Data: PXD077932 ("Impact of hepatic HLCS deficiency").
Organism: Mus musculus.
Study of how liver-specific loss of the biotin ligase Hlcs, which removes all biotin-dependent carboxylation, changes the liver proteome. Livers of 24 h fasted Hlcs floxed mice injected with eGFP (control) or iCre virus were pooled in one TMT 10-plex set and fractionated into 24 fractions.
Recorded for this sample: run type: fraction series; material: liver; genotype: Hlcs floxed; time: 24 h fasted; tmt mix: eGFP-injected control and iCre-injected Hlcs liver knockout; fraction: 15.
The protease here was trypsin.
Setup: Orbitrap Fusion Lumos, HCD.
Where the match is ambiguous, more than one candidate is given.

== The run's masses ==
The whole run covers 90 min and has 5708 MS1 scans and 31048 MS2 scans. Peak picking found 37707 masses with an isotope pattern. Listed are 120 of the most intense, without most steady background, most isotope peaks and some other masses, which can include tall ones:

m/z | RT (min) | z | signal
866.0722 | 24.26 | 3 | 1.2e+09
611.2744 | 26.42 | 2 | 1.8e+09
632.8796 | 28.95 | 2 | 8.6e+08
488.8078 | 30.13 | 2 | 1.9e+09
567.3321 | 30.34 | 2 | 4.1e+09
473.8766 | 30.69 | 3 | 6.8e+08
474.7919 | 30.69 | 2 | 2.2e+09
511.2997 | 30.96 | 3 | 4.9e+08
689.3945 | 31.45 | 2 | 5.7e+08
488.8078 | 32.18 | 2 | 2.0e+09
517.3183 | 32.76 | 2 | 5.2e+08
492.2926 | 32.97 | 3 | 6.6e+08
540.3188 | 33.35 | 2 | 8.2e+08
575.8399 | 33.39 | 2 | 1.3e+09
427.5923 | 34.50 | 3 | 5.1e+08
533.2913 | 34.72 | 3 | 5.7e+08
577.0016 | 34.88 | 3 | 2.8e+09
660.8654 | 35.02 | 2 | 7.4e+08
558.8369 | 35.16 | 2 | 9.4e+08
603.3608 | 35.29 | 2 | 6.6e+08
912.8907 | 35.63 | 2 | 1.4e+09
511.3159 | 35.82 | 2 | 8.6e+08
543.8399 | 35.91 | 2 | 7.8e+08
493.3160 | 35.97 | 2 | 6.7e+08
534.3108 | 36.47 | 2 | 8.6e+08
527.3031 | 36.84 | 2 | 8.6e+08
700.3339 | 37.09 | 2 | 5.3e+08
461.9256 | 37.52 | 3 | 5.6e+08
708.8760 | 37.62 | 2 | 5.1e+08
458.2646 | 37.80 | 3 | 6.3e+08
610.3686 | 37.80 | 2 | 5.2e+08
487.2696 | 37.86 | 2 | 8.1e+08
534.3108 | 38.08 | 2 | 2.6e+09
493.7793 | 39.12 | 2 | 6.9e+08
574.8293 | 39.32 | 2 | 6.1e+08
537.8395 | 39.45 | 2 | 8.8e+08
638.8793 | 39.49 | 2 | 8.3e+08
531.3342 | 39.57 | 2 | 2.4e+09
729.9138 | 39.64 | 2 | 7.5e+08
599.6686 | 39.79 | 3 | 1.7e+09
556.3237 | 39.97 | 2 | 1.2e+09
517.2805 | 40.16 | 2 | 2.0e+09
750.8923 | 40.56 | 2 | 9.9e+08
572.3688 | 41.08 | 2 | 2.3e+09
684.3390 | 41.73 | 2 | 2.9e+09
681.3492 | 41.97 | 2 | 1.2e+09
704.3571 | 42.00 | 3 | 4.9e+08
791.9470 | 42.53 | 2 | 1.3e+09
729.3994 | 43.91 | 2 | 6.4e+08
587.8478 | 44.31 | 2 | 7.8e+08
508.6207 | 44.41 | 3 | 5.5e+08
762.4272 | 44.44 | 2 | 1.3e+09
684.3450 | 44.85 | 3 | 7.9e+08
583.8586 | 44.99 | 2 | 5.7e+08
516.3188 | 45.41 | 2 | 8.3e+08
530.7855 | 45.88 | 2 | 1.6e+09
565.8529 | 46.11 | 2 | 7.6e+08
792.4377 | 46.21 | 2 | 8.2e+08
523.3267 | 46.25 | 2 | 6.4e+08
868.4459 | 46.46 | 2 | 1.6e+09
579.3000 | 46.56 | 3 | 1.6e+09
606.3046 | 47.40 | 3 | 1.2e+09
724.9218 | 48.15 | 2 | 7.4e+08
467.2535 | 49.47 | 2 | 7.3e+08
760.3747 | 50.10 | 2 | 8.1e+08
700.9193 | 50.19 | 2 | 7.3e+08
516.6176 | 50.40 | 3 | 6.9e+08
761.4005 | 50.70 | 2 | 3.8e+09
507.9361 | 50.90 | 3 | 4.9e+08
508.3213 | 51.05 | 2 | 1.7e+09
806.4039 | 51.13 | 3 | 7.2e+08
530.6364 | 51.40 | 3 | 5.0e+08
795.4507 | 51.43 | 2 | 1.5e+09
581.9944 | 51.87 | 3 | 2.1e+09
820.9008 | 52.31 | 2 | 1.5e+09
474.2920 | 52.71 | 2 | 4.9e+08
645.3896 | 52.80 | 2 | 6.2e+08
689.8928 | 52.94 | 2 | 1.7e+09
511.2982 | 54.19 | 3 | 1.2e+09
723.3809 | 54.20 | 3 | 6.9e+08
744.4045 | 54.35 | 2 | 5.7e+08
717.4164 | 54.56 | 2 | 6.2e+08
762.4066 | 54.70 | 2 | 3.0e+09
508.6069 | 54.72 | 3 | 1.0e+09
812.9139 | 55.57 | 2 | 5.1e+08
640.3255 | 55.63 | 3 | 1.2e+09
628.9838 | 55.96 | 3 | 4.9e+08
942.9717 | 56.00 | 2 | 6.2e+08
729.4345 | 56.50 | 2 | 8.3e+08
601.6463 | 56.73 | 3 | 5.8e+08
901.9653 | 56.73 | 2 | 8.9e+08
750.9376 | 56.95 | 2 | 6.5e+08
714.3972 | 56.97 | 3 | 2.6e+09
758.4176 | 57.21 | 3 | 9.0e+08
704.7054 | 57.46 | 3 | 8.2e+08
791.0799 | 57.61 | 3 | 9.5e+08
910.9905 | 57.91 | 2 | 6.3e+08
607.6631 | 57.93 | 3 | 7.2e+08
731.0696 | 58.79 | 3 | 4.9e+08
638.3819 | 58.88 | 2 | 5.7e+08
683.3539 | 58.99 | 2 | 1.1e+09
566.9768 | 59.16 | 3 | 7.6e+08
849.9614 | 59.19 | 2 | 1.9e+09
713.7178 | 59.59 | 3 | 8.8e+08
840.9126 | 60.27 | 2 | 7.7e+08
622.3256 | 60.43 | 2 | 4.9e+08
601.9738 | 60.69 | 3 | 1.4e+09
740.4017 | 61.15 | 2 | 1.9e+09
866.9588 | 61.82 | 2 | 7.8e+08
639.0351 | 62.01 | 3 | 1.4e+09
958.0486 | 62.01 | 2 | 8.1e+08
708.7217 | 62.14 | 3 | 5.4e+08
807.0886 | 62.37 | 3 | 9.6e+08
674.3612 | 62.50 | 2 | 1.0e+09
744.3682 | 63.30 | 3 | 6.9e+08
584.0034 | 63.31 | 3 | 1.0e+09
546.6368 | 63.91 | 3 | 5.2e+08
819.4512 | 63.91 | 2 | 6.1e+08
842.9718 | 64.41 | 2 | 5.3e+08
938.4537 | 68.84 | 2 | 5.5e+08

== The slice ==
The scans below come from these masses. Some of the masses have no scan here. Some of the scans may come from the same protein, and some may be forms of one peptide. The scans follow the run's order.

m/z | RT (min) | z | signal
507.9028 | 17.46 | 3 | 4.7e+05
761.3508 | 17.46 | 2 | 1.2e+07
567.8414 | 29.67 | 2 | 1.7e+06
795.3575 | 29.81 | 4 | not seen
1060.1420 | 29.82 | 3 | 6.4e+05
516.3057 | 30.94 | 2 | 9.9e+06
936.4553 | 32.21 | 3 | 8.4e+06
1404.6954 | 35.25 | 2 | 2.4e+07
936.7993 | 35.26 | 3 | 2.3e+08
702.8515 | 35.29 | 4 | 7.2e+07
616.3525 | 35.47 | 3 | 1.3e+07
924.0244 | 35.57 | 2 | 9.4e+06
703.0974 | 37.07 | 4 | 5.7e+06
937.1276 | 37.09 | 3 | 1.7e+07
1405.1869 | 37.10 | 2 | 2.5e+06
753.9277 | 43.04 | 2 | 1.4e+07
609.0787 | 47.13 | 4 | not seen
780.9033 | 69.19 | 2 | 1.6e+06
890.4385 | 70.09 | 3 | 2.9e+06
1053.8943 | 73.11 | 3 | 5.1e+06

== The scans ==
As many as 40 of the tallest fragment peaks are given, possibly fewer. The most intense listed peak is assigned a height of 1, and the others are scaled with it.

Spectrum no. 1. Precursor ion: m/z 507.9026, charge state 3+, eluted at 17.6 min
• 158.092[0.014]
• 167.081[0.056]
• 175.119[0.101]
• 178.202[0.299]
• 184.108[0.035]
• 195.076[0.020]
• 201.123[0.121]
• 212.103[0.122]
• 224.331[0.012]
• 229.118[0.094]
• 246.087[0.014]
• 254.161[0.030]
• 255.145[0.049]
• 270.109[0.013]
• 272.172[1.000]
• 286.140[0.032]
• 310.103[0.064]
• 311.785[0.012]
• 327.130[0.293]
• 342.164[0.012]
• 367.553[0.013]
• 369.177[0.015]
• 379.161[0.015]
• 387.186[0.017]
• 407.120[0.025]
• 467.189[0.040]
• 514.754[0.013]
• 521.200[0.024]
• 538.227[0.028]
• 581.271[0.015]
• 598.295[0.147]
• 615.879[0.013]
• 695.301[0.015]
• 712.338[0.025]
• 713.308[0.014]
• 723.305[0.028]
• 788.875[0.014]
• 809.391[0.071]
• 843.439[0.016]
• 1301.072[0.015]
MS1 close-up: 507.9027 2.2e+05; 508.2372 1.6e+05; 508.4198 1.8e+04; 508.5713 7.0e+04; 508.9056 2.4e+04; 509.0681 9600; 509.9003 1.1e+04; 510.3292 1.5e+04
Best match: VEGTPNDPNPNDPR
Assignment confidence: 0.99
Source protein: Mannose-1-phosphate guanylyltransferase regulatory subunit alpha (Gmppa, Q922H4)
Peak annotations:
• 158.092[0.014] (y1-NH3)
• 167.081[0.056] (unknown)
• 175.119[0.101] (y1)
• 178.202[0.299] (unknown)
• 184.108[0.035] (int. PN-CO)
• 195.076[0.020] (unknown)
• 201.123[0.121] (a2)
• 212.103[0.122] (int. PN)
• 224.331[0.012] (unknown)
• 229.118[0.094] (b2)
• 246.087[0.014] (unknown)
• 254.161[0.030] (y2-H2O)
• 255.145[0.049] (y2-NH3)
• 270.109[0.013] (unknown)
• 272.172[1.000] (y2)
• 286.140[0.032] (b3)
• 310.103[0.064] (unknown)
• 311.785[0.012] (unknown)
• 327.130[0.293] (int. PND)
• 342.164[0.012] (unknown)
• 367.553[0.013] (unknown)
• 369.177[0.015] (b4-H2O)
• 379.161[0.015] (unknown)
• 387.186[0.017] (b4)
• 407.120[0.025] (unknown)
• 467.189[0.040] (unknown)
• 514.754[0.013] (unknown)
• 521.200[0.024] (unknown)
• 538.227[0.028] (int. PNDPN)
• 581.271[0.015] (y5-NH3)
• 598.295[0.147] (unknown)
• 615.879[0.013] (unknown)
• 695.301[0.015] (b7-H2O)
• 712.338[0.025] (y6)
• 713.308[0.014] (b7)
• 723.305[0.028] (unknown)
• 788.875[0.014] (unknown)
• 809.391[0.071] (y7)
• 843.439[0.016] (unknown)
• 1301.072[0.015] (unknown)

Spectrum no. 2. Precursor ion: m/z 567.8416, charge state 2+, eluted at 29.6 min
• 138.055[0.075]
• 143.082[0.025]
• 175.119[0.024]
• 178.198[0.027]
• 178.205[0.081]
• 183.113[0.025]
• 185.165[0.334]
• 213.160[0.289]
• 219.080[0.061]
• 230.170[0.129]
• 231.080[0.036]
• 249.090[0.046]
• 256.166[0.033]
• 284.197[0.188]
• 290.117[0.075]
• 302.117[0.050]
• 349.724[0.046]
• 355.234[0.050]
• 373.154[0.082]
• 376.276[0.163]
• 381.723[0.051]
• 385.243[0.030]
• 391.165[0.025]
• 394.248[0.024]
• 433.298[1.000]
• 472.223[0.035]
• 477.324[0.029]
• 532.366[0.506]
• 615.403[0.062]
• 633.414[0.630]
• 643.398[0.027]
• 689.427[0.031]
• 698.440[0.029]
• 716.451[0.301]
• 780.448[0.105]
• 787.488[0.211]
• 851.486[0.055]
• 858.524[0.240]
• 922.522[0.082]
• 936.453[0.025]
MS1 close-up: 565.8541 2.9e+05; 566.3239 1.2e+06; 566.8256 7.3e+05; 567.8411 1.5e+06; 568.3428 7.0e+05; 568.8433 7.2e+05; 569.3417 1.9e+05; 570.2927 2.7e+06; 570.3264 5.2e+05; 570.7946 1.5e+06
Best match: VIAAM(ox)TVGK(tmt)
Assignment confidence: 0.99
Source protein: AP-2 complex subunit beta (Ap2b1, Q9DBG3)
Peak annotations:
• 138.055[0.075] (unknown)
• 143.082[0.025] (int. AA)
• 175.119[0.024] (unknown)
• 178.198[0.027] (unknown)
• 178.205[0.081] (unknown)
• 183.113[0.025] (unknown)
• 185.165[0.334] (a2)
• 213.160[0.289] (b2)
• 219.080[0.061] (int. AM(ox))
• 230.170[0.129] (whole tag)
• 231.080[0.036] (int. M(ox)T-H2O)
• 249.090[0.046] (int. M(ox)T)
• 256.166[0.033] (int. IAA)
• 284.197[0.188] (b3)
• 290.117[0.075] (int. AAM(ox))
• 302.117[0.050] (unknown)
• 349.724[0.046] (unknown)
• 355.234[0.050] (b4)
• 373.154[0.082] (unknown)
• 376.276[0.163] (y1)
• 381.723[0.051] (y5-H2O 2+)
• 385.243[0.030] (unknown)
• 391.165[0.025] (int. AAM(ox)T)
• 394.248[0.024] (unknown)
• 433.298[1.000] (y2)
• 472.223[0.035] (unknown)
• 477.324[0.029] (unknown)
• 532.366[0.506] (y3)
• 615.403[0.062] (y4-H2O)
• 633.414[0.630] (y4)
• 643.398[0.027] (unknown)
• 689.427[0.031] (unknown)
• 698.440[0.029] (unknown)
• 716.451[0.301] (y5-CH4SO)
• 780.448[0.105] (y5)
• 787.488[0.211] (y6-CH4SO)
• 851.486[0.055] (y6)
• 858.524[0.240] (y7-CH4SO)
• 922.522[0.082] (y7)
• 936.453[0.025] (unknown)

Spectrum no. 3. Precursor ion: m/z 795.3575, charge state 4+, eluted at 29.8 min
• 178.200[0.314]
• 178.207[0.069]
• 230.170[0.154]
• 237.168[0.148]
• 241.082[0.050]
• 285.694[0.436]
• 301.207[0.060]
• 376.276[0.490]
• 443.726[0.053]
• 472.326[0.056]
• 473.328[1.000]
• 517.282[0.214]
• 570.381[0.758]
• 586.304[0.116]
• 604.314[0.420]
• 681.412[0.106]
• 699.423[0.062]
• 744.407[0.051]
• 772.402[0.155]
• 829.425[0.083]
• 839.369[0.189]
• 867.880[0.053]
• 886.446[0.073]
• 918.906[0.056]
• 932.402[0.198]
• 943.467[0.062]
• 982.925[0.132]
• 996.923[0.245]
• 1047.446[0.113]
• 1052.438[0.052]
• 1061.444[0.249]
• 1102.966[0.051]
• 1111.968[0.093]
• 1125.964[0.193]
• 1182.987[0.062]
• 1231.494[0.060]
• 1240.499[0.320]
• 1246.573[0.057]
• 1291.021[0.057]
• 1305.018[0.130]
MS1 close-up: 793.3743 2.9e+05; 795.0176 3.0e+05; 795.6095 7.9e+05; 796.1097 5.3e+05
Best match: (tmt)-ASESPAGGGSSEC(cam)RDGEEEENDEPPK(tmt)
Assignment confidence: 0.99
Source protein: Nuclear pore complex protein Nup50 (Nup50, Q9JIH2)
Peak annotations:
• 178.200[0.314] (unknown)
• 178.207[0.069] (unknown)
• 230.170[0.154] (whole tag)
• 237.168[0.148] (y2 2+)
• 241.082[0.050] (unknown)
• 285.694[0.436] (y3 2+)
• 301.207[0.060] (b1)
• 376.276[0.490] (y1)
• 443.726[0.053] (unknown)
• 472.326[0.056] (unknown)
• 473.328[1.000] (y2)
• 517.282[0.214] (b3)
• 570.381[0.758] (y3)
• 586.304[0.116] (b4-H2O)
• 604.314[0.420] (b4)
• 681.412[0.106] (y4-H2O)
• 699.423[0.062] (y4)
• 744.407[0.051] (a6)
• 772.402[0.155] (b6)
• 829.425[0.083] (b7)
• 839.369[0.189] (b15 2+)
• 867.880[0.053] (b16 2+)
• 886.446[0.073] (b8)
• 918.906[0.056] (unknown)
• 932.402[0.198] (b17 2+)
• 943.467[0.062] (b9)
• 982.925[0.132] (unknown)
• 996.923[0.245] (b18 2+)
• 1047.446[0.113] (unknown)
• 1052.438[0.052] (b19-H2O 2+)
• 1061.444[0.249] (b19 2+)
• 1102.966[0.051] (unknown)
• 1111.968[0.093] (unknown)
• 1125.964[0.193] (b20 2+)
• 1182.987[0.062] (b21 2+)
• 1231.494[0.060] (b22-H2O 2+)
• 1240.499[0.320] (b22 2+)
• 1246.573[0.057] (b12)
• 1291.021[0.057] (unknown)
• 1305.018[0.130] (b23 2+)

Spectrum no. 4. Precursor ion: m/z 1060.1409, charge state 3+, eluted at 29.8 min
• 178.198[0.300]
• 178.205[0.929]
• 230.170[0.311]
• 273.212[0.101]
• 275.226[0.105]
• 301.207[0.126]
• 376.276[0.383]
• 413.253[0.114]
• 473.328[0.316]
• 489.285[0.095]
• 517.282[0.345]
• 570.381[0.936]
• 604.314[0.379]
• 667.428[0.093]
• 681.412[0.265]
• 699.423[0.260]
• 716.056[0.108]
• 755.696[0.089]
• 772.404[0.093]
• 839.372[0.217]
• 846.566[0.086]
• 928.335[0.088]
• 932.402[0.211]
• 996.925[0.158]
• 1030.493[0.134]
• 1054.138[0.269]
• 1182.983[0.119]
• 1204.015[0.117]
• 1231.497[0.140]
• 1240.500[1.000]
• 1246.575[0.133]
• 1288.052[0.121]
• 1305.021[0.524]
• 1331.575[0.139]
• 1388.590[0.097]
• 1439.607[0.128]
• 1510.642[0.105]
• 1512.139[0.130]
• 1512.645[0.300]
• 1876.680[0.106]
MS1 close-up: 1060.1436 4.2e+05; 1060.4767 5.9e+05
The same neutral mass as scan 3, in a different charge state and at about the same time. The peaks in common include scan 3's b18 2+, b21 2+, b22 2+, b23 2+, y1, y2, y3 and y4.
Best match: (tmt)-ASESPAGGGSSEC(cam)RDGEEEENDEPPK(tmt)
Assignment confidence: 0.99
Source protein: Nuclear pore complex protein Nup50 (Nup50, Q9JIH2)
Peak annotations:
• 178.198[0.300] (unknown)
• 178.205[0.929] (unknown)
• 230.170[0.311] (whole tag)
• 273.212[0.101] (a1)
• 275.226[0.105] (unknown)
• 301.207[0.126] (b1)
• 376.276[0.383] (y1)
• 413.253[0.114] (unknown)
• 473.328[0.316] (y2)
• 489.285[0.095] (a3)
• 517.282[0.345] (b3)
• 570.381[0.936] (y3)
• 604.314[0.379] (b4)
• 667.428[0.093] (unknown)
• 681.412[0.265] (y4-H2O)
• 699.423[0.260] (y4)
• 716.056[0.108] (unknown)
• 755.696[0.089] (unknown)
• 772.404[0.093] (b6)
• 839.372[0.217] (b15 2+)
• 846.566[0.086] (unknown)
• 928.335[0.088] (unknown)
• 932.402[0.211] (b17 2+)
• 996.925[0.158] (b18 2+)
• 1030.493[0.134] (b10)
• 1054.138[0.269] (precursor-H2O 3+)
• 1182.983[0.119] (b21 2+)
• 1204.015[0.117] (y20 2+)
• 1231.497[0.140] (b22-H2O 2+)
• 1240.500[1.000] (b22 2+)
• 1246.575[0.133] (b12)
• 1288.052[0.121] (y22 2+)
• 1305.021[0.524] (b23 2+)
• 1331.575[0.139] (y23 2+)
• 1388.590[0.097] (b13-H2O)
• 1439.607[0.128] (y25 2+)
• 1510.642[0.105] (unknown)
• 1512.139[0.130] (unknown)
• 1512.645[0.300] (unknown)
• 1876.680[0.106] (unknown)

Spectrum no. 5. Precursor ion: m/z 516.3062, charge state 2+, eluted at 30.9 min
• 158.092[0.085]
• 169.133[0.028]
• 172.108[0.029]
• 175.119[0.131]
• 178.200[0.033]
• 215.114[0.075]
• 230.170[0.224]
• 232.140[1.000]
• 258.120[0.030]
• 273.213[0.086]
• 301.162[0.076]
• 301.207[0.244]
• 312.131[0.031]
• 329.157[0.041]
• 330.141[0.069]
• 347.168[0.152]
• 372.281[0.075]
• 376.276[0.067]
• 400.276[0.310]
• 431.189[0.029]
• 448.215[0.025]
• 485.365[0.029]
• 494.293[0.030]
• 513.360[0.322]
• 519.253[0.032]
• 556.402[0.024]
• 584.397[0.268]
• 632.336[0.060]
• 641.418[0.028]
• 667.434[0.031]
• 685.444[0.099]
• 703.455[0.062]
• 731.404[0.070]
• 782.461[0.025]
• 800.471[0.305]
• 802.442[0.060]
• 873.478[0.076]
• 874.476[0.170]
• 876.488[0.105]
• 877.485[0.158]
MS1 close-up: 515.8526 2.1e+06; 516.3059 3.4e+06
Best match: (tmt)-GILAGESR
Assignment confidence: 0.95
Source protein: A-kinase anchor protein 7 isoform gamma (Akap7, Q7TN79)
Peak annotations:
• 158.092[0.085] (y1-NH3)
• 169.133[0.028] (unknown)
• 172.108[0.029] (unknown)
• 175.119[0.131] (y1)
• 178.200[0.033] (unknown)
• 215.114[0.075] (unknown)
• 230.170[0.224] (whole tag)
• 232.140[1.000] (unknown)
• 258.120[0.030] (unknown)
• 273.213[0.086] (unknown)
• 301.162[0.076] (unknown)
• 301.207[0.244] (unknown)
• 312.131[0.031] (unknown)
• 329.157[0.041] (unknown)
• 330.141[0.069] (unknown)
• 347.168[0.152] (unknown)
• 372.281[0.075] (a2)
• 376.276[0.067] (unknown)
• 400.276[0.310] (b2)
• 431.189[0.029] (y4-NH3)
• 448.215[0.025] (y4)
• 485.365[0.029] (a3)
• 494.293[0.030] (unknown)
• 513.360[0.322] (b3)
• 519.253[0.032] (y5)
• 556.402[0.024] (a4)
• 584.397[0.268] (b4)
• 632.336[0.060] (y6)
• 641.418[0.028] (b5)
• 667.434[0.031] (unknown)
• 685.444[0.099] (unknown)
• 703.455[0.062] (unknown)
• 731.404[0.070] (unknown)
• 782.461[0.025] (unknown)
• 800.471[0.305] (unknown)
• 802.442[0.060] (unknown)
• 873.478[0.076] (unknown)
• 874.476[0.170] (unknown)
• 876.488[0.105] (unknown)
• 877.485[0.158] (unknown)

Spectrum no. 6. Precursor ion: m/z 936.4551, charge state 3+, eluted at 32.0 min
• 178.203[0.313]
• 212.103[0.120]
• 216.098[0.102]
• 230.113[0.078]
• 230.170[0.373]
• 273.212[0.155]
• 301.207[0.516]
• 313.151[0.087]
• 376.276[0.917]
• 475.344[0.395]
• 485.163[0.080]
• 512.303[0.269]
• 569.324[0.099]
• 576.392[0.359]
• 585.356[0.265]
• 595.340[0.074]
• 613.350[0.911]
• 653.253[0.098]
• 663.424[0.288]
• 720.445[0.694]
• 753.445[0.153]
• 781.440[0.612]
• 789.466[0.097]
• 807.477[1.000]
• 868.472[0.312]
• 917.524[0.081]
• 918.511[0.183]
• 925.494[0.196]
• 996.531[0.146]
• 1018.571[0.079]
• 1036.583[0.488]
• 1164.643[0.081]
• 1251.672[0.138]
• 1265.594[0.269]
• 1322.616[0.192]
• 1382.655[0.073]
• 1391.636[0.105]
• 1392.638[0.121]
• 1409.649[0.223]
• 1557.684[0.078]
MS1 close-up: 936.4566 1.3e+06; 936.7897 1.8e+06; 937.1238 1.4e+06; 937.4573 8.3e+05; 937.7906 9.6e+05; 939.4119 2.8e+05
Best match: (tmt)-APNTPASGAN(-nh3)GDGSM(ox)SQTQSGSTVK(tmt)
Assignment confidence: 0.70
Source protein: Protease 1 (P15636, Achromobacter lyticus), a common contaminant, if the peptide is right
Peak annotations:
• 178.203[0.313] (unknown)
• 212.103[0.120] (int. PN)
• 216.098[0.102] (int. NT)
• 230.113[0.078] (int. QT)
• 230.170[0.373] (whole tag)
• 273.212[0.155] (a1)
• 301.207[0.516] (b1)
• 313.151[0.087] (int. PNT)
• 376.276[0.917] (y1)
• 475.344[0.395] (y2)
• 485.163[0.080] (unknown)
• 512.303[0.269] (b3)
• 569.324[0.099] (unknown)
• 576.392[0.359] (y3)
• 585.356[0.265] (a4)
• 595.340[0.074] (b4-H2O)
• 613.350[0.911] (b4)
• 653.253[0.098] (unknown)
• 663.424[0.288] (y4)
• 720.445[0.694] (y5)
• 753.445[0.153] (a6)
• 781.440[0.612] (b6)
• 789.466[0.097] (y6-H2O)
• 807.477[1.000] (y6)
• 868.472[0.312] (b7)
• 917.524[0.081] (y7-H2O)
• 918.511[0.183] (y7-NH3)
• 925.494[0.196] (b8)
• 996.531[0.146] (b9)
• 1018.571[0.079] (y8-H2O)
• 1036.583[0.488] (y8)
• 1164.643[0.081] (y9)
• 1251.672[0.138] (y10)
• 1265.594[0.269] (b12)
• 1322.616[0.192] (b13)
• 1382.655[0.073] (unknown)
• 1391.636[0.105] (b14-H2O)
• 1392.638[0.121] (b14-H2O M+1)
• 1409.649[0.223] (b14)
• 1557.684[0.078] (unknown)

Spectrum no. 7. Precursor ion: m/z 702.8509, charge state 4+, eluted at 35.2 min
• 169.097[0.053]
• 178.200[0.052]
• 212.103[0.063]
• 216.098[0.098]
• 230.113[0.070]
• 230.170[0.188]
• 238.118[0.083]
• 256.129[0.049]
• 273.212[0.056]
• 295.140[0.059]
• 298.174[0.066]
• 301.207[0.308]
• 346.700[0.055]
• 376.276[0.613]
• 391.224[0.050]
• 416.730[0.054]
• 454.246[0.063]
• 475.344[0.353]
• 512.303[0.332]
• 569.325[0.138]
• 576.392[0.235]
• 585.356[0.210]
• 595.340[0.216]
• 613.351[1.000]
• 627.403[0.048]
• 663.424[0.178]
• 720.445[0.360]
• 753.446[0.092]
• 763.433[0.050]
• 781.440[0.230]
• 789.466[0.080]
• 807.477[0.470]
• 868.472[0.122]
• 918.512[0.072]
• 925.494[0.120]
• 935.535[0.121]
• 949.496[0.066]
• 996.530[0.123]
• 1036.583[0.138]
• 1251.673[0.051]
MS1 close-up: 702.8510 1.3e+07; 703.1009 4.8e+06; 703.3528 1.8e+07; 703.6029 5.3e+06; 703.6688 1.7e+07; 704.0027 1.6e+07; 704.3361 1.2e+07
Best match: (tmt)-APNTPASGANGDGSMSQTQSGSTVK(tmt)
Assignment confidence: 0.99
Source protein: Protease 1 (P15636, Achromobacter lyticus), a common contaminant
Peak annotations:
• 169.097[0.053] (int. PA)
• 178.200[0.052] (unknown)
• 212.103[0.063] (int. PN)
• 216.098[0.098] (int. NT)
• 230.113[0.070] (int. QT)
• 230.170[0.188] (whole tag)
• 238.118[0.083] (int. PAS-H2O)
• 256.129[0.049] (int. PAS)
• 273.212[0.056] (a1)
• 295.140[0.059] (unknown)
• 298.174[0.066] (unknown)
• 301.207[0.308] (b1)
• 346.700[0.055] (unknown)
• 376.276[0.613] (y1)
• 391.224[0.050] (unknown)
• 416.730[0.054] (unknown)
• 454.246[0.063] (unknown)
• 475.344[0.353] (y2)
• 512.303[0.332] (b3)
• 569.325[0.138] (unknown)
• 576.392[0.235] (y3)
• 585.356[0.210] (a4)
• 595.340[0.216] (b4-H2O)
• 613.351[1.000] (b4)
• 627.403[0.048] (unknown)
• 663.424[0.178] (y4)
• 720.445[0.360] (y5)
• 753.446[0.092] (a6)
• 763.433[0.050] (b6-H2O)
• 781.440[0.230] (b6)
• 789.466[0.080] (y6-H2O)
• 807.477[0.470] (y6)
• 868.472[0.122] (b7)
• 918.512[0.072] (y7-NH3)
• 925.494[0.120] (b8)
• 935.535[0.121] (y7)
• 949.496[0.066] (unknown)
• 996.530[0.123] (b9)
• 1036.583[0.138] (y8)
• 1251.673[0.051] (y10)

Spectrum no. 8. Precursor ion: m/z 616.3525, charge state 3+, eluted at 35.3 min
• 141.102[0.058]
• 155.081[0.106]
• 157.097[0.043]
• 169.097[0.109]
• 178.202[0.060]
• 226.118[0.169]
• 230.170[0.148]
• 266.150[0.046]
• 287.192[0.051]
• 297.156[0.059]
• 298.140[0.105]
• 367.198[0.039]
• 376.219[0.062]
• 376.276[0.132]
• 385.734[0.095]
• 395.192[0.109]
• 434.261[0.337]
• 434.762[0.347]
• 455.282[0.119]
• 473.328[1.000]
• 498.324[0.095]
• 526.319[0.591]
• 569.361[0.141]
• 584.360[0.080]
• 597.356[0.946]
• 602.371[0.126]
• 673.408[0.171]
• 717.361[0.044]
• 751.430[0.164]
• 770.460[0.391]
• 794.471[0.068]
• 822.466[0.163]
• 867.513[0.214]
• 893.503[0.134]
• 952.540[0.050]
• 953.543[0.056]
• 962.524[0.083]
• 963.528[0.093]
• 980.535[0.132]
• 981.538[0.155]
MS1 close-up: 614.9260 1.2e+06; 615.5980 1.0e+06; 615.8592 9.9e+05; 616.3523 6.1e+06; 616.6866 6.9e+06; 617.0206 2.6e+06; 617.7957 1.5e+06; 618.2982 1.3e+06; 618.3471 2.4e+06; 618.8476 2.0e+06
Best match: (tmt)-GPAAAPGAASPPAEPK(tmt)
Assignment confidence: 0.99
Source protein: Ubiquilin-2 (Ubqln2, Q9QZM0)
Peak annotations:
• 141.102[0.058] (int. PA-CO)
• 155.081[0.106] (int. PG)
• 157.097[0.043] (unknown)
• 169.097[0.109] (int. PA)
• 178.202[0.060] (unknown)
• 226.118[0.169] (int. APG)
• 230.170[0.148] (whole tag)
• 266.150[0.046] (int. PPA)
• 287.192[0.051] (b1)
• 297.156[0.059] (int. AAPG)
• 298.140[0.105] (int. PAE)
• 367.198[0.039] (unknown)
• 376.219[0.062] (unknown)
• 376.276[0.132] (y1)
• 385.734[0.095] (y5 2+)
• 395.192[0.109] (int. PPAE)
• 434.261[0.337] (y6 2+)
• 434.762[0.347] (y6 2+ M+1)
• 455.282[0.119] (b3)
• 473.328[1.000] (y2)
• 498.324[0.095] (a4)
• 526.319[0.591] (b4)
• 569.361[0.141] (a5)
• 584.360[0.080] (y3-H2O)
• 597.356[0.946] (b5)
• 602.371[0.126] (y3)
• 673.408[0.171] (y4)
• 717.361[0.044] (unknown)
• 751.430[0.164] (b7)
• 770.460[0.391] (y5)
• 794.471[0.068] (a8)
• 822.466[0.163] (b8)
• 867.513[0.214] (y6)
• 893.503[0.134] (b9)
• 952.540[0.050] (a10)
• 953.543[0.056] (a10 M+1)
• 962.524[0.083] (b10-H2O)
• 963.528[0.093] (b10-H2O M+1)
• 980.535[0.132] (b10)
• 981.538[0.155] (b10 M+1)

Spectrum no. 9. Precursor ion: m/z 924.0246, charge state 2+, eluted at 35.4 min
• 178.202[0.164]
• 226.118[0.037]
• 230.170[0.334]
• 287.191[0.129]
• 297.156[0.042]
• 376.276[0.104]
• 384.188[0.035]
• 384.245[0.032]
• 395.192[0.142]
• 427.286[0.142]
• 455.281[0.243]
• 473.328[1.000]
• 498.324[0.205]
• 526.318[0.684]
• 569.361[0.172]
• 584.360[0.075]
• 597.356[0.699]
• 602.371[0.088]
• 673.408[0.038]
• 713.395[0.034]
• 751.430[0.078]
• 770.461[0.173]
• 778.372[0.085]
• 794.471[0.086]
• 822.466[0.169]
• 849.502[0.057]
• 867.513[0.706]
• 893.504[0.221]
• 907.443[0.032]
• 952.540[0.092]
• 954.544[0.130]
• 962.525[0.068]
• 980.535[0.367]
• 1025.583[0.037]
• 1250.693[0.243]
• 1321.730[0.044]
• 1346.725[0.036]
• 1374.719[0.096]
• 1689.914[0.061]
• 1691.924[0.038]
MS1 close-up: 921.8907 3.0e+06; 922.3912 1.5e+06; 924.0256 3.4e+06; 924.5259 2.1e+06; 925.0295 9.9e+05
Same neutral mass as scan 8, in a different charge state and at about the same time. The peaks in common include that scan's b9, b10, y1, y2, y3, y4, y5 and y6.
Best match: (tmt)-GPAAAPGAASPPAEPK(tmt)
Assignment confidence: 0.99
Source protein: Ubiquilin-2 (Ubqln2, Q9QZM0)
Peak annotations:
• 178.202[0.164] (unknown)
• 226.118[0.037] (int. APG)
• 230.170[0.334] (whole tag)
• 287.191[0.129] (b1)
• 297.156[0.042] (int. AAPG)
• 376.276[0.104] (y1)
• 384.188[0.035] (int. PGAAS)
• 384.245[0.032] (b2)
• 395.192[0.142] (int. PPAE)
• 427.286[0.142] (a3)
• 455.281[0.243] (b3)
• 473.328[1.000] (y2)
• 498.324[0.205] (a4)
• 526.318[0.684] (b4)
• 569.361[0.172] (a5)
• 584.360[0.075] (y3-H2O)
• 597.356[0.699] (b5)
• 602.371[0.088] (y3)
• 673.408[0.038] (y4)
• 713.395[0.034] (unknown)
• 751.430[0.078] (b7)
• 770.461[0.173] (y5)
• 778.372[0.085] (unknown)
• 794.471[0.086] (a8)
• 822.466[0.169] (b8)
• 849.502[0.057] (y6-H2O)
• 867.513[0.706] (y6)
• 893.504[0.221] (b9)
• 907.443[0.032] (unknown)
• 952.540[0.092] (a10)
• 954.544[0.130] (y7)
• 962.525[0.068] (b10-H2O)
• 980.535[0.367] (b10)
• 1025.583[0.037] (y8)
• 1250.693[0.243] (y11)
• 1321.730[0.044] (y12)
• 1346.725[0.036] (a14)
• 1374.719[0.096] (b14)
• 1689.914[0.061] (unknown)
• 1691.924[0.038] (unknown)

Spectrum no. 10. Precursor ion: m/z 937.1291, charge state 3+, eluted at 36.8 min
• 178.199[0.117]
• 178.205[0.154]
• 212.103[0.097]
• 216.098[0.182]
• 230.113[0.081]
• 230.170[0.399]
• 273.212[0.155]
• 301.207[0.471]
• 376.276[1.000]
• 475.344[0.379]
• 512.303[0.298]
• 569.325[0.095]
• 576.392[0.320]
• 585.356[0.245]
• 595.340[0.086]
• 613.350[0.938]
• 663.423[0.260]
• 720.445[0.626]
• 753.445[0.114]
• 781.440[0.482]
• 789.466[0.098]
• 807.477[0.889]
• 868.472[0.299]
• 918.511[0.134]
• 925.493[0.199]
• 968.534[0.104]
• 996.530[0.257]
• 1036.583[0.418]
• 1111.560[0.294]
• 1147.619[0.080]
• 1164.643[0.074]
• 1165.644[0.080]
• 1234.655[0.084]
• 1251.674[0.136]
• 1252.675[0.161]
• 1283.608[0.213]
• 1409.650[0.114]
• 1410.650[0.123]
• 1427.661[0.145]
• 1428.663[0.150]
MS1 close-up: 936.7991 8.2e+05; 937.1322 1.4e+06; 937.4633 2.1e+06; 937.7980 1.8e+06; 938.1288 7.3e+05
Relative to scan 7, the neutral mass is about 0.99 Da heavier. Shared peaks include scan 7's y1, y2, y3, y4, y5, y6, y8 and y10.
Best match: (tmt)-APNTPASGAN(deam)GDGSMSQTQSGSTVK(tmt)
Assignment confidence: 0.99
Source protein: Protease 1 (P15636, Achromobacter lyticus), a common contaminant
Peak annotations:
• 178.199[0.117] (unknown)
• 178.205[0.154] (unknown)
• 212.103[0.097] (int. PN)
• 216.098[0.182] (int. NT)
• 230.113[0.081] (int. QT)
• 230.170[0.399] (whole tag)
• 273.212[0.155] (a1)
• 301.207[0.471] (b1)
• 376.276[1.000] (y1)
• 475.344[0.379] (y2)
• 512.303[0.298] (b3)
• 569.325[0.095] (unknown)
• 576.392[0.320] (y3)
• 585.356[0.245] (a4)
• 595.340[0.086] (b4-H2O)
• 613.350[0.938] (b4)
• 663.423[0.260] (y4)
• 720.445[0.626] (y5)
• 753.445[0.114] (a6)
• 781.440[0.482] (b6)
• 789.466[0.098] (y6-H2O)
• 807.477[0.889] (y6)
• 868.472[0.299] (b7)
• 918.511[0.134] (y7-NH3)
• 925.493[0.199] (b8)
• 968.534[0.104] (a9)
• 996.530[0.257] (b9)
• 1036.583[0.418] (y8)
• 1111.560[0.294] (b10)
• 1147.619[0.080] (y9-NH3)
• 1164.643[0.074] (y9)
• 1165.644[0.080] (y9 M+1)
• 1234.655[0.084] (y10-NH3)
• 1251.674[0.136] (y10)
• 1252.675[0.161] (y10 M+1)
• 1283.608[0.213] (b12)
• 1409.650[0.114] (b14-H2O)
• 1410.650[0.123] (b14-H2O M+1)
• 1427.661[0.145] (b14)
• 1428.663[0.150] (b14 M+1)

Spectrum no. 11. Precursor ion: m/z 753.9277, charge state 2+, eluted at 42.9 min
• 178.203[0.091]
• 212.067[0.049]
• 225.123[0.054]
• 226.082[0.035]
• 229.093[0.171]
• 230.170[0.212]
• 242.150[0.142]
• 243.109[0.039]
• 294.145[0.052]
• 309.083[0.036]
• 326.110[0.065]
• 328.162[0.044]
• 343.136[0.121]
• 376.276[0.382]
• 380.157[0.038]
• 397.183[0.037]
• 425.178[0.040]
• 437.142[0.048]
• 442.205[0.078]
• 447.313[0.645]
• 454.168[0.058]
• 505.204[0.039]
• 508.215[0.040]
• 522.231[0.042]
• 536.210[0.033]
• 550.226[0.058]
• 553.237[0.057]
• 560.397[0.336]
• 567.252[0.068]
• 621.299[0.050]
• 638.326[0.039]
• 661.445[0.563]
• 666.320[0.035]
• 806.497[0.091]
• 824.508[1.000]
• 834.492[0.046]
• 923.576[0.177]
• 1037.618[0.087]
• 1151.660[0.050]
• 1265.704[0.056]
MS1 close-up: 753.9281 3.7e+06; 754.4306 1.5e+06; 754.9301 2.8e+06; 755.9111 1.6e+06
Best match: LQNNNVYTIAK(tmt)
Assignment confidence: 0.99
Source protein: AP-2 complex subunit beta (Ap2b1, Q9DBG3)
Peak annotations:
• 178.203[0.091] (unknown)
• 212.067[0.049] (unknown)
• 225.123[0.054] (b2-NH3)
• 226.082[0.035] (unknown)
• 229.093[0.171] (int. NN)
• 230.170[0.212] (whole tag)
• 242.150[0.142] (b2)
• 243.109[0.039] (int. QN)
• 294.145[0.052] (unknown)
• 309.083[0.036] (unknown)
• 326.110[0.065] (unknown)
• 328.162[0.044] (int. NNV)
• 343.136[0.121] (int. NNN)
• 376.276[0.382] (y1)
• 380.157[0.038] (unknown)
• 397.183[0.037] (unknown)
• 425.178[0.040] (unknown)
• 437.142[0.048] (unknown)
• 442.205[0.078] (int. NNNV)
• 447.313[0.645] (y2)
• 454.168[0.058] (unknown)
• 505.204[0.039] (unknown)
• 508.215[0.040] (unknown)
• 522.231[0.042] (unknown)
• 536.210[0.033] (unknown)
• 550.226[0.058] (unknown)
• 553.237[0.057] (unknown)
• 560.397[0.336] (y3)
• 567.252[0.068] (b5-NH3)
• 621.299[0.050] (unknown)
• 638.326[0.039] (unknown)
• 661.445[0.563] (y4)
• 666.320[0.035] (b6-NH3)
• 806.497[0.091] (y5-H2O)
• 824.508[1.000] (y5)
• 834.492[0.046] (unknown)
• 923.576[0.177] (y6)
• 1037.618[0.087] (y7)
• 1151.660[0.050] (y8)
• 1265.704[0.056] (y9)

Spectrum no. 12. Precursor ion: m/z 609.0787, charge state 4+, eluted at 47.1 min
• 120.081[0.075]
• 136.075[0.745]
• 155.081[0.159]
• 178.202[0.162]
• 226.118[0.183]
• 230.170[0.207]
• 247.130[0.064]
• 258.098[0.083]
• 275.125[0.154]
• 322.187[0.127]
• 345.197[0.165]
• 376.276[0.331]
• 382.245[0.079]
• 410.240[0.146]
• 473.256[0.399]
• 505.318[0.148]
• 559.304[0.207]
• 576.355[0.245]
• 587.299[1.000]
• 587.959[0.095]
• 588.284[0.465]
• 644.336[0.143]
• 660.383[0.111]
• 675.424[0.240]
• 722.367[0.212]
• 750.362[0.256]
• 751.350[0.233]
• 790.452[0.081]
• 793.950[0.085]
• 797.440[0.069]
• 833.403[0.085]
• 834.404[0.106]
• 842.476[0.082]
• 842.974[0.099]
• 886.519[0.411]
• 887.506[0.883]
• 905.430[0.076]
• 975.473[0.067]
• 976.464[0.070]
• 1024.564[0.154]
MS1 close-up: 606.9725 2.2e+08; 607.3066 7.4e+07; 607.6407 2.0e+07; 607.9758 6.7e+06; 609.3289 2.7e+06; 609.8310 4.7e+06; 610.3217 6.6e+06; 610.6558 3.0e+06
Best match: (tmt)-DQNYPGAIAIHHPN(deam)VAEK(tmt)
Assignment confidence: 0.99
Source protein: Protease 1 (P15636, Achromobacter lyticus), a common contaminant
Peak annotations:
• 120.081[0.075] (unknown)
• 136.075[0.745] (immonium Y)
• 155.081[0.159] (int. PG)
• 178.202[0.162] (unknown)
• 226.118[0.183] (int. PGA)
• 230.170[0.207] (whole tag)
• 247.130[0.064] (int. HH-CO)
• 258.098[0.083] (unknown)
• 275.125[0.154] (int. HH)
• 322.187[0.127] (int. AIH)
• 345.197[0.165] (b1)
• 376.276[0.331] (y1)
• 382.245[0.079] (unknown)
• 410.240[0.146] (int. PGAIA)
• 473.256[0.399] (b2)
• 505.318[0.148] (y2)
• 559.304[0.207] (a3)
• 576.355[0.245] (y3)
• 587.299[1.000] (b3)
• 587.959[0.095] (unknown)
• 588.284[0.465] (unknown)
• 644.336[0.143] (unknown)
• 660.383[0.111] (unknown)
• 675.424[0.240] (y4)
• 722.367[0.212] (a4)
• 750.362[0.256] (b4)
• 751.350[0.233] (unknown)
• 790.452[0.081] (y5)
• 793.950[0.085] (y13 2+)
• 797.440[0.069] (unknown)
• 833.403[0.085] (unknown)
• 834.404[0.106] (unknown)
• 842.476[0.082] (y14 2+)
• 842.974[0.099] (y14 2+ M+1)
• 886.519[0.411] (unknown)
• 887.506[0.883] (y6)
• 905.430[0.076] (unknown)
• 975.473[0.067] (b7)
• 976.464[0.070] (unknown)
• 1024.564[0.154] (y7)

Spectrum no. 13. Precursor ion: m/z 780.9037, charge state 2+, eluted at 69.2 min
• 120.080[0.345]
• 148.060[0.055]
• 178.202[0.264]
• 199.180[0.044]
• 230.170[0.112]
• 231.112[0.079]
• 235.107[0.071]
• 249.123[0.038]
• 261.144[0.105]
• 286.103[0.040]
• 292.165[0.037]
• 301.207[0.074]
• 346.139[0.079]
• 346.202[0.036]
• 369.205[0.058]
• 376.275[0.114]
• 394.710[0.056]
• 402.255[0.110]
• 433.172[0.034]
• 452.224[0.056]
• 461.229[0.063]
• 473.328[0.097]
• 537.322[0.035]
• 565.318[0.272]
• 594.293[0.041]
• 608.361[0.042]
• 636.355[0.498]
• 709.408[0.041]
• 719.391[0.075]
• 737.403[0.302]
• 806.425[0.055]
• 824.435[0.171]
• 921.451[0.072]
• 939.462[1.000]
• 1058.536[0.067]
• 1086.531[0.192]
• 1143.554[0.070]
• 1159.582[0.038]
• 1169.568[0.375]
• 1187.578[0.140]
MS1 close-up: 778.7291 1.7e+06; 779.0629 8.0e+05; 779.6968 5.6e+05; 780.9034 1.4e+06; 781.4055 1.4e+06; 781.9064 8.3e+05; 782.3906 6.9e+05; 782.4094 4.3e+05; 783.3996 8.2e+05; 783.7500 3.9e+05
Best match: (tmt)-ATYATSDFTLLE
Assignment confidence: 0.99
Source protein: Protease 1 (P15636, Achromobacter lyticus), a common contaminant
Peak annotations:
• 120.080[0.345] (immonium F)
• 148.060[0.055] (y1)
• 178.202[0.264] (unknown)
• 199.180[0.044] (unknown)
• 230.170[0.112] (whole tag)
• 231.112[0.079] (int. FT-H2O)
• 235.107[0.071] (int. YA)
• 249.123[0.038] (int. FT)
• 261.144[0.105] (y2)
• 286.103[0.040] (unknown)
• 292.165[0.037] (unknown)
• 301.207[0.074] (b1)
• 346.139[0.079] (unknown)
• 346.202[0.036] (unknown)
• 369.205[0.058] (unknown)
• 376.275[0.114] (unknown)
• 394.710[0.056] (unknown)
• 402.255[0.110] (b2)
• 433.172[0.034] (unknown)
• 452.224[0.056] (unknown)
• 461.229[0.063] (unknown)
• 473.328[0.097] (unknown)
• 537.322[0.035] (a3)
• 565.318[0.272] (b3)
• 594.293[0.041] (unknown)
• 608.361[0.042] (a4)
• 636.355[0.498] (b4)
• 709.408[0.041] (a5)
• 719.391[0.075] (b5-H2O)
• 737.403[0.302] (b5)
• 806.425[0.055] (b6-H2O)
• 824.435[0.171] (b6)
• 921.451[0.072] (b7-H2O)
• 939.462[1.000] (b7)
• 1058.536[0.067] (a8)
• 1086.531[0.192] (b8)
• 1143.554[0.070] (unknown)
• 1159.582[0.038] (a9)
• 1169.568[0.375] (b9-H2O)
• 1187.578[0.140] (b9)

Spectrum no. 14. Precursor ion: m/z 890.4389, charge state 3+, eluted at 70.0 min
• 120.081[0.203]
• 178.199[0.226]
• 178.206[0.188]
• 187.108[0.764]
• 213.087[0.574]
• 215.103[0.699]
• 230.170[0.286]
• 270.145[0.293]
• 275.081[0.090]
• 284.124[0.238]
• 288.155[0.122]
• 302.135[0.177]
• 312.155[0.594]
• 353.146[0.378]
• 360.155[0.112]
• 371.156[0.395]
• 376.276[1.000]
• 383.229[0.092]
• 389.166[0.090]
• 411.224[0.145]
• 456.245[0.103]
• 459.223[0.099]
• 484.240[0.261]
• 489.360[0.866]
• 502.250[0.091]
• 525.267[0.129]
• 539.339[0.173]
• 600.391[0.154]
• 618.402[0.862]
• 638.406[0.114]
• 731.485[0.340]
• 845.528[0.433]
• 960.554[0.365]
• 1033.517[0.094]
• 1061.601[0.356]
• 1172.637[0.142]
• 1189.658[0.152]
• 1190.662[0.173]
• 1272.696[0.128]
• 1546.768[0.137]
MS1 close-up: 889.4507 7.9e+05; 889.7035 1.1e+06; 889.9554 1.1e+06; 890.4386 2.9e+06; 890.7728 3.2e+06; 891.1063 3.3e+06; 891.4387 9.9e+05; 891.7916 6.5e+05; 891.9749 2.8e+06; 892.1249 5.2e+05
Best match: DVSSLFPDVVNC(cam)M(ox)QTDNLELK(tmt)
Assignment confidence: 0.90
Could also be: DVSSLFP(ox)DVVNC(cam)MQTDNLELK(tmt) (confidence 0.05)
Too few site-determining ions to place the modification firmly.
Source protein: AP-2 complex subunit beta (Ap2b1, Q9DBG3)
Peak annotations (first sequence):
• 120.081[0.203] (immonium F)
• 178.199[0.226] (unknown)
• 178.206[0.188] (unknown)
• 187.108[0.764] (a2)
• 213.087[0.574] (int. PD)
• 215.103[0.699] (b2)
• 230.170[0.286] (whole tag)
• 270.145[0.293] (int. SSL-H2O)
• 275.081[0.090] (int. NC(cam))
• 284.124[0.238] (b3-H2O)
• 288.155[0.122] (int. SSL)
• 302.135[0.177] (b3)
• 312.155[0.594] (int. PDV)
• 353.146[0.378] (unknown)
• 360.155[0.112] (int. FPD)
• 371.156[0.395] (b4-H2O)
• 376.276[1.000] (y1)
• 383.229[0.092] (unknown)
• 389.166[0.090] (b4)
• 411.224[0.145] (int. PDVV)
• 456.245[0.103] (unknown)
• 459.223[0.099] (int. FPDV)
• 484.240[0.261] (b5-H2O)
• 489.360[0.866] (y2)
• 502.250[0.091] (b5)
• 525.267[0.129] (int. PDVVN)
• 539.339[0.173] (unknown)
• 600.391[0.154] (y3-H2O)
• 618.402[0.862] (y3)
• 638.406[0.114] (unknown)
• 731.485[0.340] (y4)
• 845.528[0.433] (y5)
• 960.554[0.365] (y6)
• 1033.517[0.094] (unknown)
• 1061.601[0.356] (y7)
• 1172.637[0.142] (y8-NH3)
• 1189.658[0.152] (y8)
• 1190.662[0.173] (y8 M+1)
• 1272.696[0.128] (y9-CH4SO)
• 1546.768[0.137] (y11-CH4SO)

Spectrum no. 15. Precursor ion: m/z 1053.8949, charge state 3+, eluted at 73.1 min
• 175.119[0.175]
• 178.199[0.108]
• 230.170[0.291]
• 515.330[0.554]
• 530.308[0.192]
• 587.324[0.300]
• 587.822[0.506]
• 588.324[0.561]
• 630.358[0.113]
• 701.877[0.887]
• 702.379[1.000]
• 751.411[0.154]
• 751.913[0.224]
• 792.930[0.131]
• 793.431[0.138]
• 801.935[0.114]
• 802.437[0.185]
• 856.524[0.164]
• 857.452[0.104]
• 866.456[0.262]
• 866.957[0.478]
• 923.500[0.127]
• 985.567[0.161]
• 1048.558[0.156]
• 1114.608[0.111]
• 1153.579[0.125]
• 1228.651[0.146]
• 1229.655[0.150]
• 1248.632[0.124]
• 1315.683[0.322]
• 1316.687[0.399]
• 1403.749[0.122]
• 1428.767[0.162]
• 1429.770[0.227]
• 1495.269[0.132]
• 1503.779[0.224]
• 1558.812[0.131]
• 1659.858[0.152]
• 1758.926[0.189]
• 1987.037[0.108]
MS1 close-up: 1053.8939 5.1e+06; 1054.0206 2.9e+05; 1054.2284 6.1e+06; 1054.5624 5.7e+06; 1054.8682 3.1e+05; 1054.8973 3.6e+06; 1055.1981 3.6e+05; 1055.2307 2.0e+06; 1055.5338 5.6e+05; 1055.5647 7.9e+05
Best match: (tmt)-LEDK(tmt)DDLDVTELSNEELLDQLVR
Assignment confidence: 0.99
Source protein: Lamina-associated polypeptide 2, isoforms alpha/zeta (Tmpo, Q61033)
Peak annotations:
• 175.119[0.175] (y1)
• 178.199[0.108] (unknown)
• 230.170[0.291] (whole tag)
• 515.330[0.554] (y4)
• 530.308[0.192] (b5 2+)
• 587.324[0.300] (b3)
• 587.822[0.506] (b6 2+)
• 588.324[0.561] (b6 2+ M+1)
• 630.358[0.113] (y5)
• 701.877[0.887] (b8 2+)
• 702.379[1.000] (b8 2+ M+1)
• 751.411[0.154] (b9 2+)
• 751.913[0.224] (b9 2+ M+1)
• 792.930[0.131] (b10-H2O 2+)
• 793.431[0.138] (b10-H2O 2+ M+1)
• 801.935[0.114] (b10 2+)
• 802.437[0.185] (b10 2+ M+1)
• 856.524[0.164] (y7)
• 857.452[0.104] (b11-H2O 2+)
• 866.456[0.262] (b11 2+)
• 866.957[0.478] (b11 2+ M+1)
• 923.500[0.127] (unknown)
• 985.567[0.161] (y8)
• 1048.558[0.156] (unknown)
• 1114.608[0.111] (y9)
• 1153.579[0.125] (unknown)
• 1228.651[0.146] (y10)
• 1229.655[0.150] (y10 M+1)
• 1248.632[0.124] (unknown)
• 1315.683[0.322] (y11)
• 1316.687[0.399] (y11 M+1)
• 1403.749[0.122] (unknown)
• 1428.767[0.162] (y12)
• 1429.770[0.227] (y12 M+1)
• 1495.269[0.132] (unknown)
• 1503.779[0.224] (unknown)
• 1558.812[0.131] (unknown)
• 1659.858[0.152] (unknown)
• 1758.926[0.189] (unknown)
• 1987.037[0.108] (unknown)

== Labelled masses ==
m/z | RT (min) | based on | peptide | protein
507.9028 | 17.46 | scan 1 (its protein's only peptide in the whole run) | VEGTPNDPNPNDPR | Gmppa (rests on one peptide)
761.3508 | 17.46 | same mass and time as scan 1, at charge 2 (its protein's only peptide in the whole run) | VEGTPNDPNPNDPR | Gmppa (rests on one peptide)
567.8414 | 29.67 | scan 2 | VIAAM(ox)TVGK(tmt) | Ap2b1
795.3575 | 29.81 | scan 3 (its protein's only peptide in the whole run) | (tmt)-ASESPAGGGSSEC(cam)RDGEEEENDEPPK(tmt) | Nup50 (rests on one peptide)
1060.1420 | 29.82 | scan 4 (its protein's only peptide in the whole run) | (tmt)-ASESPAGGGSSEC(cam)RDGEEEENDEPPK(tmt) | Nup50 (rests on one peptide)
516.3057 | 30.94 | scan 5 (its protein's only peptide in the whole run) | (tmt)-GILAGESR | Akap7 (rests on one peptide)
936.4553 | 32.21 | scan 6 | (tmt)-APNTPASGAN(-nh3)GDGSM(ox)SQTQSGSTVK(tmt) (uncertain) | Protease 1 (P15636) of Achromobacter lyticus, a contaminant, if the peptide is right
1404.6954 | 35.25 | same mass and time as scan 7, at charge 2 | (tmt)-APNTPASGANGDGSMSQTQSGSTVK(tmt) | Protease 1 (P15636) of Achromobacter lyticus, a contaminant
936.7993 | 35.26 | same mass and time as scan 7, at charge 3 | (tmt)-APNTPASGANGDGSMSQTQSGSTVK(tmt) | Protease 1 (P15636) of Achromobacter lyticus, a contaminant
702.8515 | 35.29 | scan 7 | (tmt)-APNTPASGANGDGSMSQTQSGSTVK(tmt) | Protease 1 (P15636) of Achromobacter lyticus, a contaminant
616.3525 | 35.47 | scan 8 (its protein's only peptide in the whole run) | (tmt)-GPAAAPGAASPPAEPK(tmt) | Ubqln2 (rests on one peptide)
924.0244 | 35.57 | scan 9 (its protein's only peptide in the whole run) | (tmt)-GPAAAPGAASPPAEPK(tmt) | Ubqln2 (rests on one peptide)
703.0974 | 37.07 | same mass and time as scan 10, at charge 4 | (tmt)-APNTPASGAN(deam)GDGSMSQTQSGSTVK(tmt) | Protease 1 (P15636) of Achromobacter lyticus, a contaminant
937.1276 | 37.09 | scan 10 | (tmt)-APNTPASGAN(deam)GDGSMSQTQSGSTVK(tmt) | Protease 1 (P15636) of Achromobacter lyticus, a contaminant
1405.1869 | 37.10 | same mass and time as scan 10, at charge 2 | (tmt)-APNTPASGAN(deam)GDGSMSQTQSGSTVK(tmt) | Protease 1 (P15636) of Achromobacter lyticus, a contaminant
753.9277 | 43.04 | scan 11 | LQNNNVYTIAK(tmt) | Ap2b1
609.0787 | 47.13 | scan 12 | (tmt)-DQNYPGAIAIHHPN(deam)VAEK(tmt) | Protease 1 (P15636) of Achromobacter lyticus, a contaminant
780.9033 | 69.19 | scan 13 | (tmt)-ATYATSDFTLLE | Protease 1 (P15636) of Achromobacter lyticus, a contaminant
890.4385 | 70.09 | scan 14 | DVSSLFPDVVNC(cam)M(ox)QTDNLELK(tmt) (site uncertain) | Ap2b1
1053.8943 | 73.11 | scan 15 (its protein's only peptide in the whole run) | (tmt)-LEDK(tmt)DDLDVTELSNEELLDQLVR | Tmpo (rests on one peptide)

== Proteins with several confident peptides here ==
- Scans 2, 11 and 14: 3 peptides of AP-2 complex subunit beta (Ap2b1, Q9DBG3). These scans cover residues 37-66 and 868-878 of its 937 residues.
- Scans 7, 10, 12 and 13: 3 peptides of Protease 1 (P15636, Achromobacter lyticus), a common contaminant. These scans cover residues 287-323 and 343-360 of its 653 residues. Scan 6 may belong here too.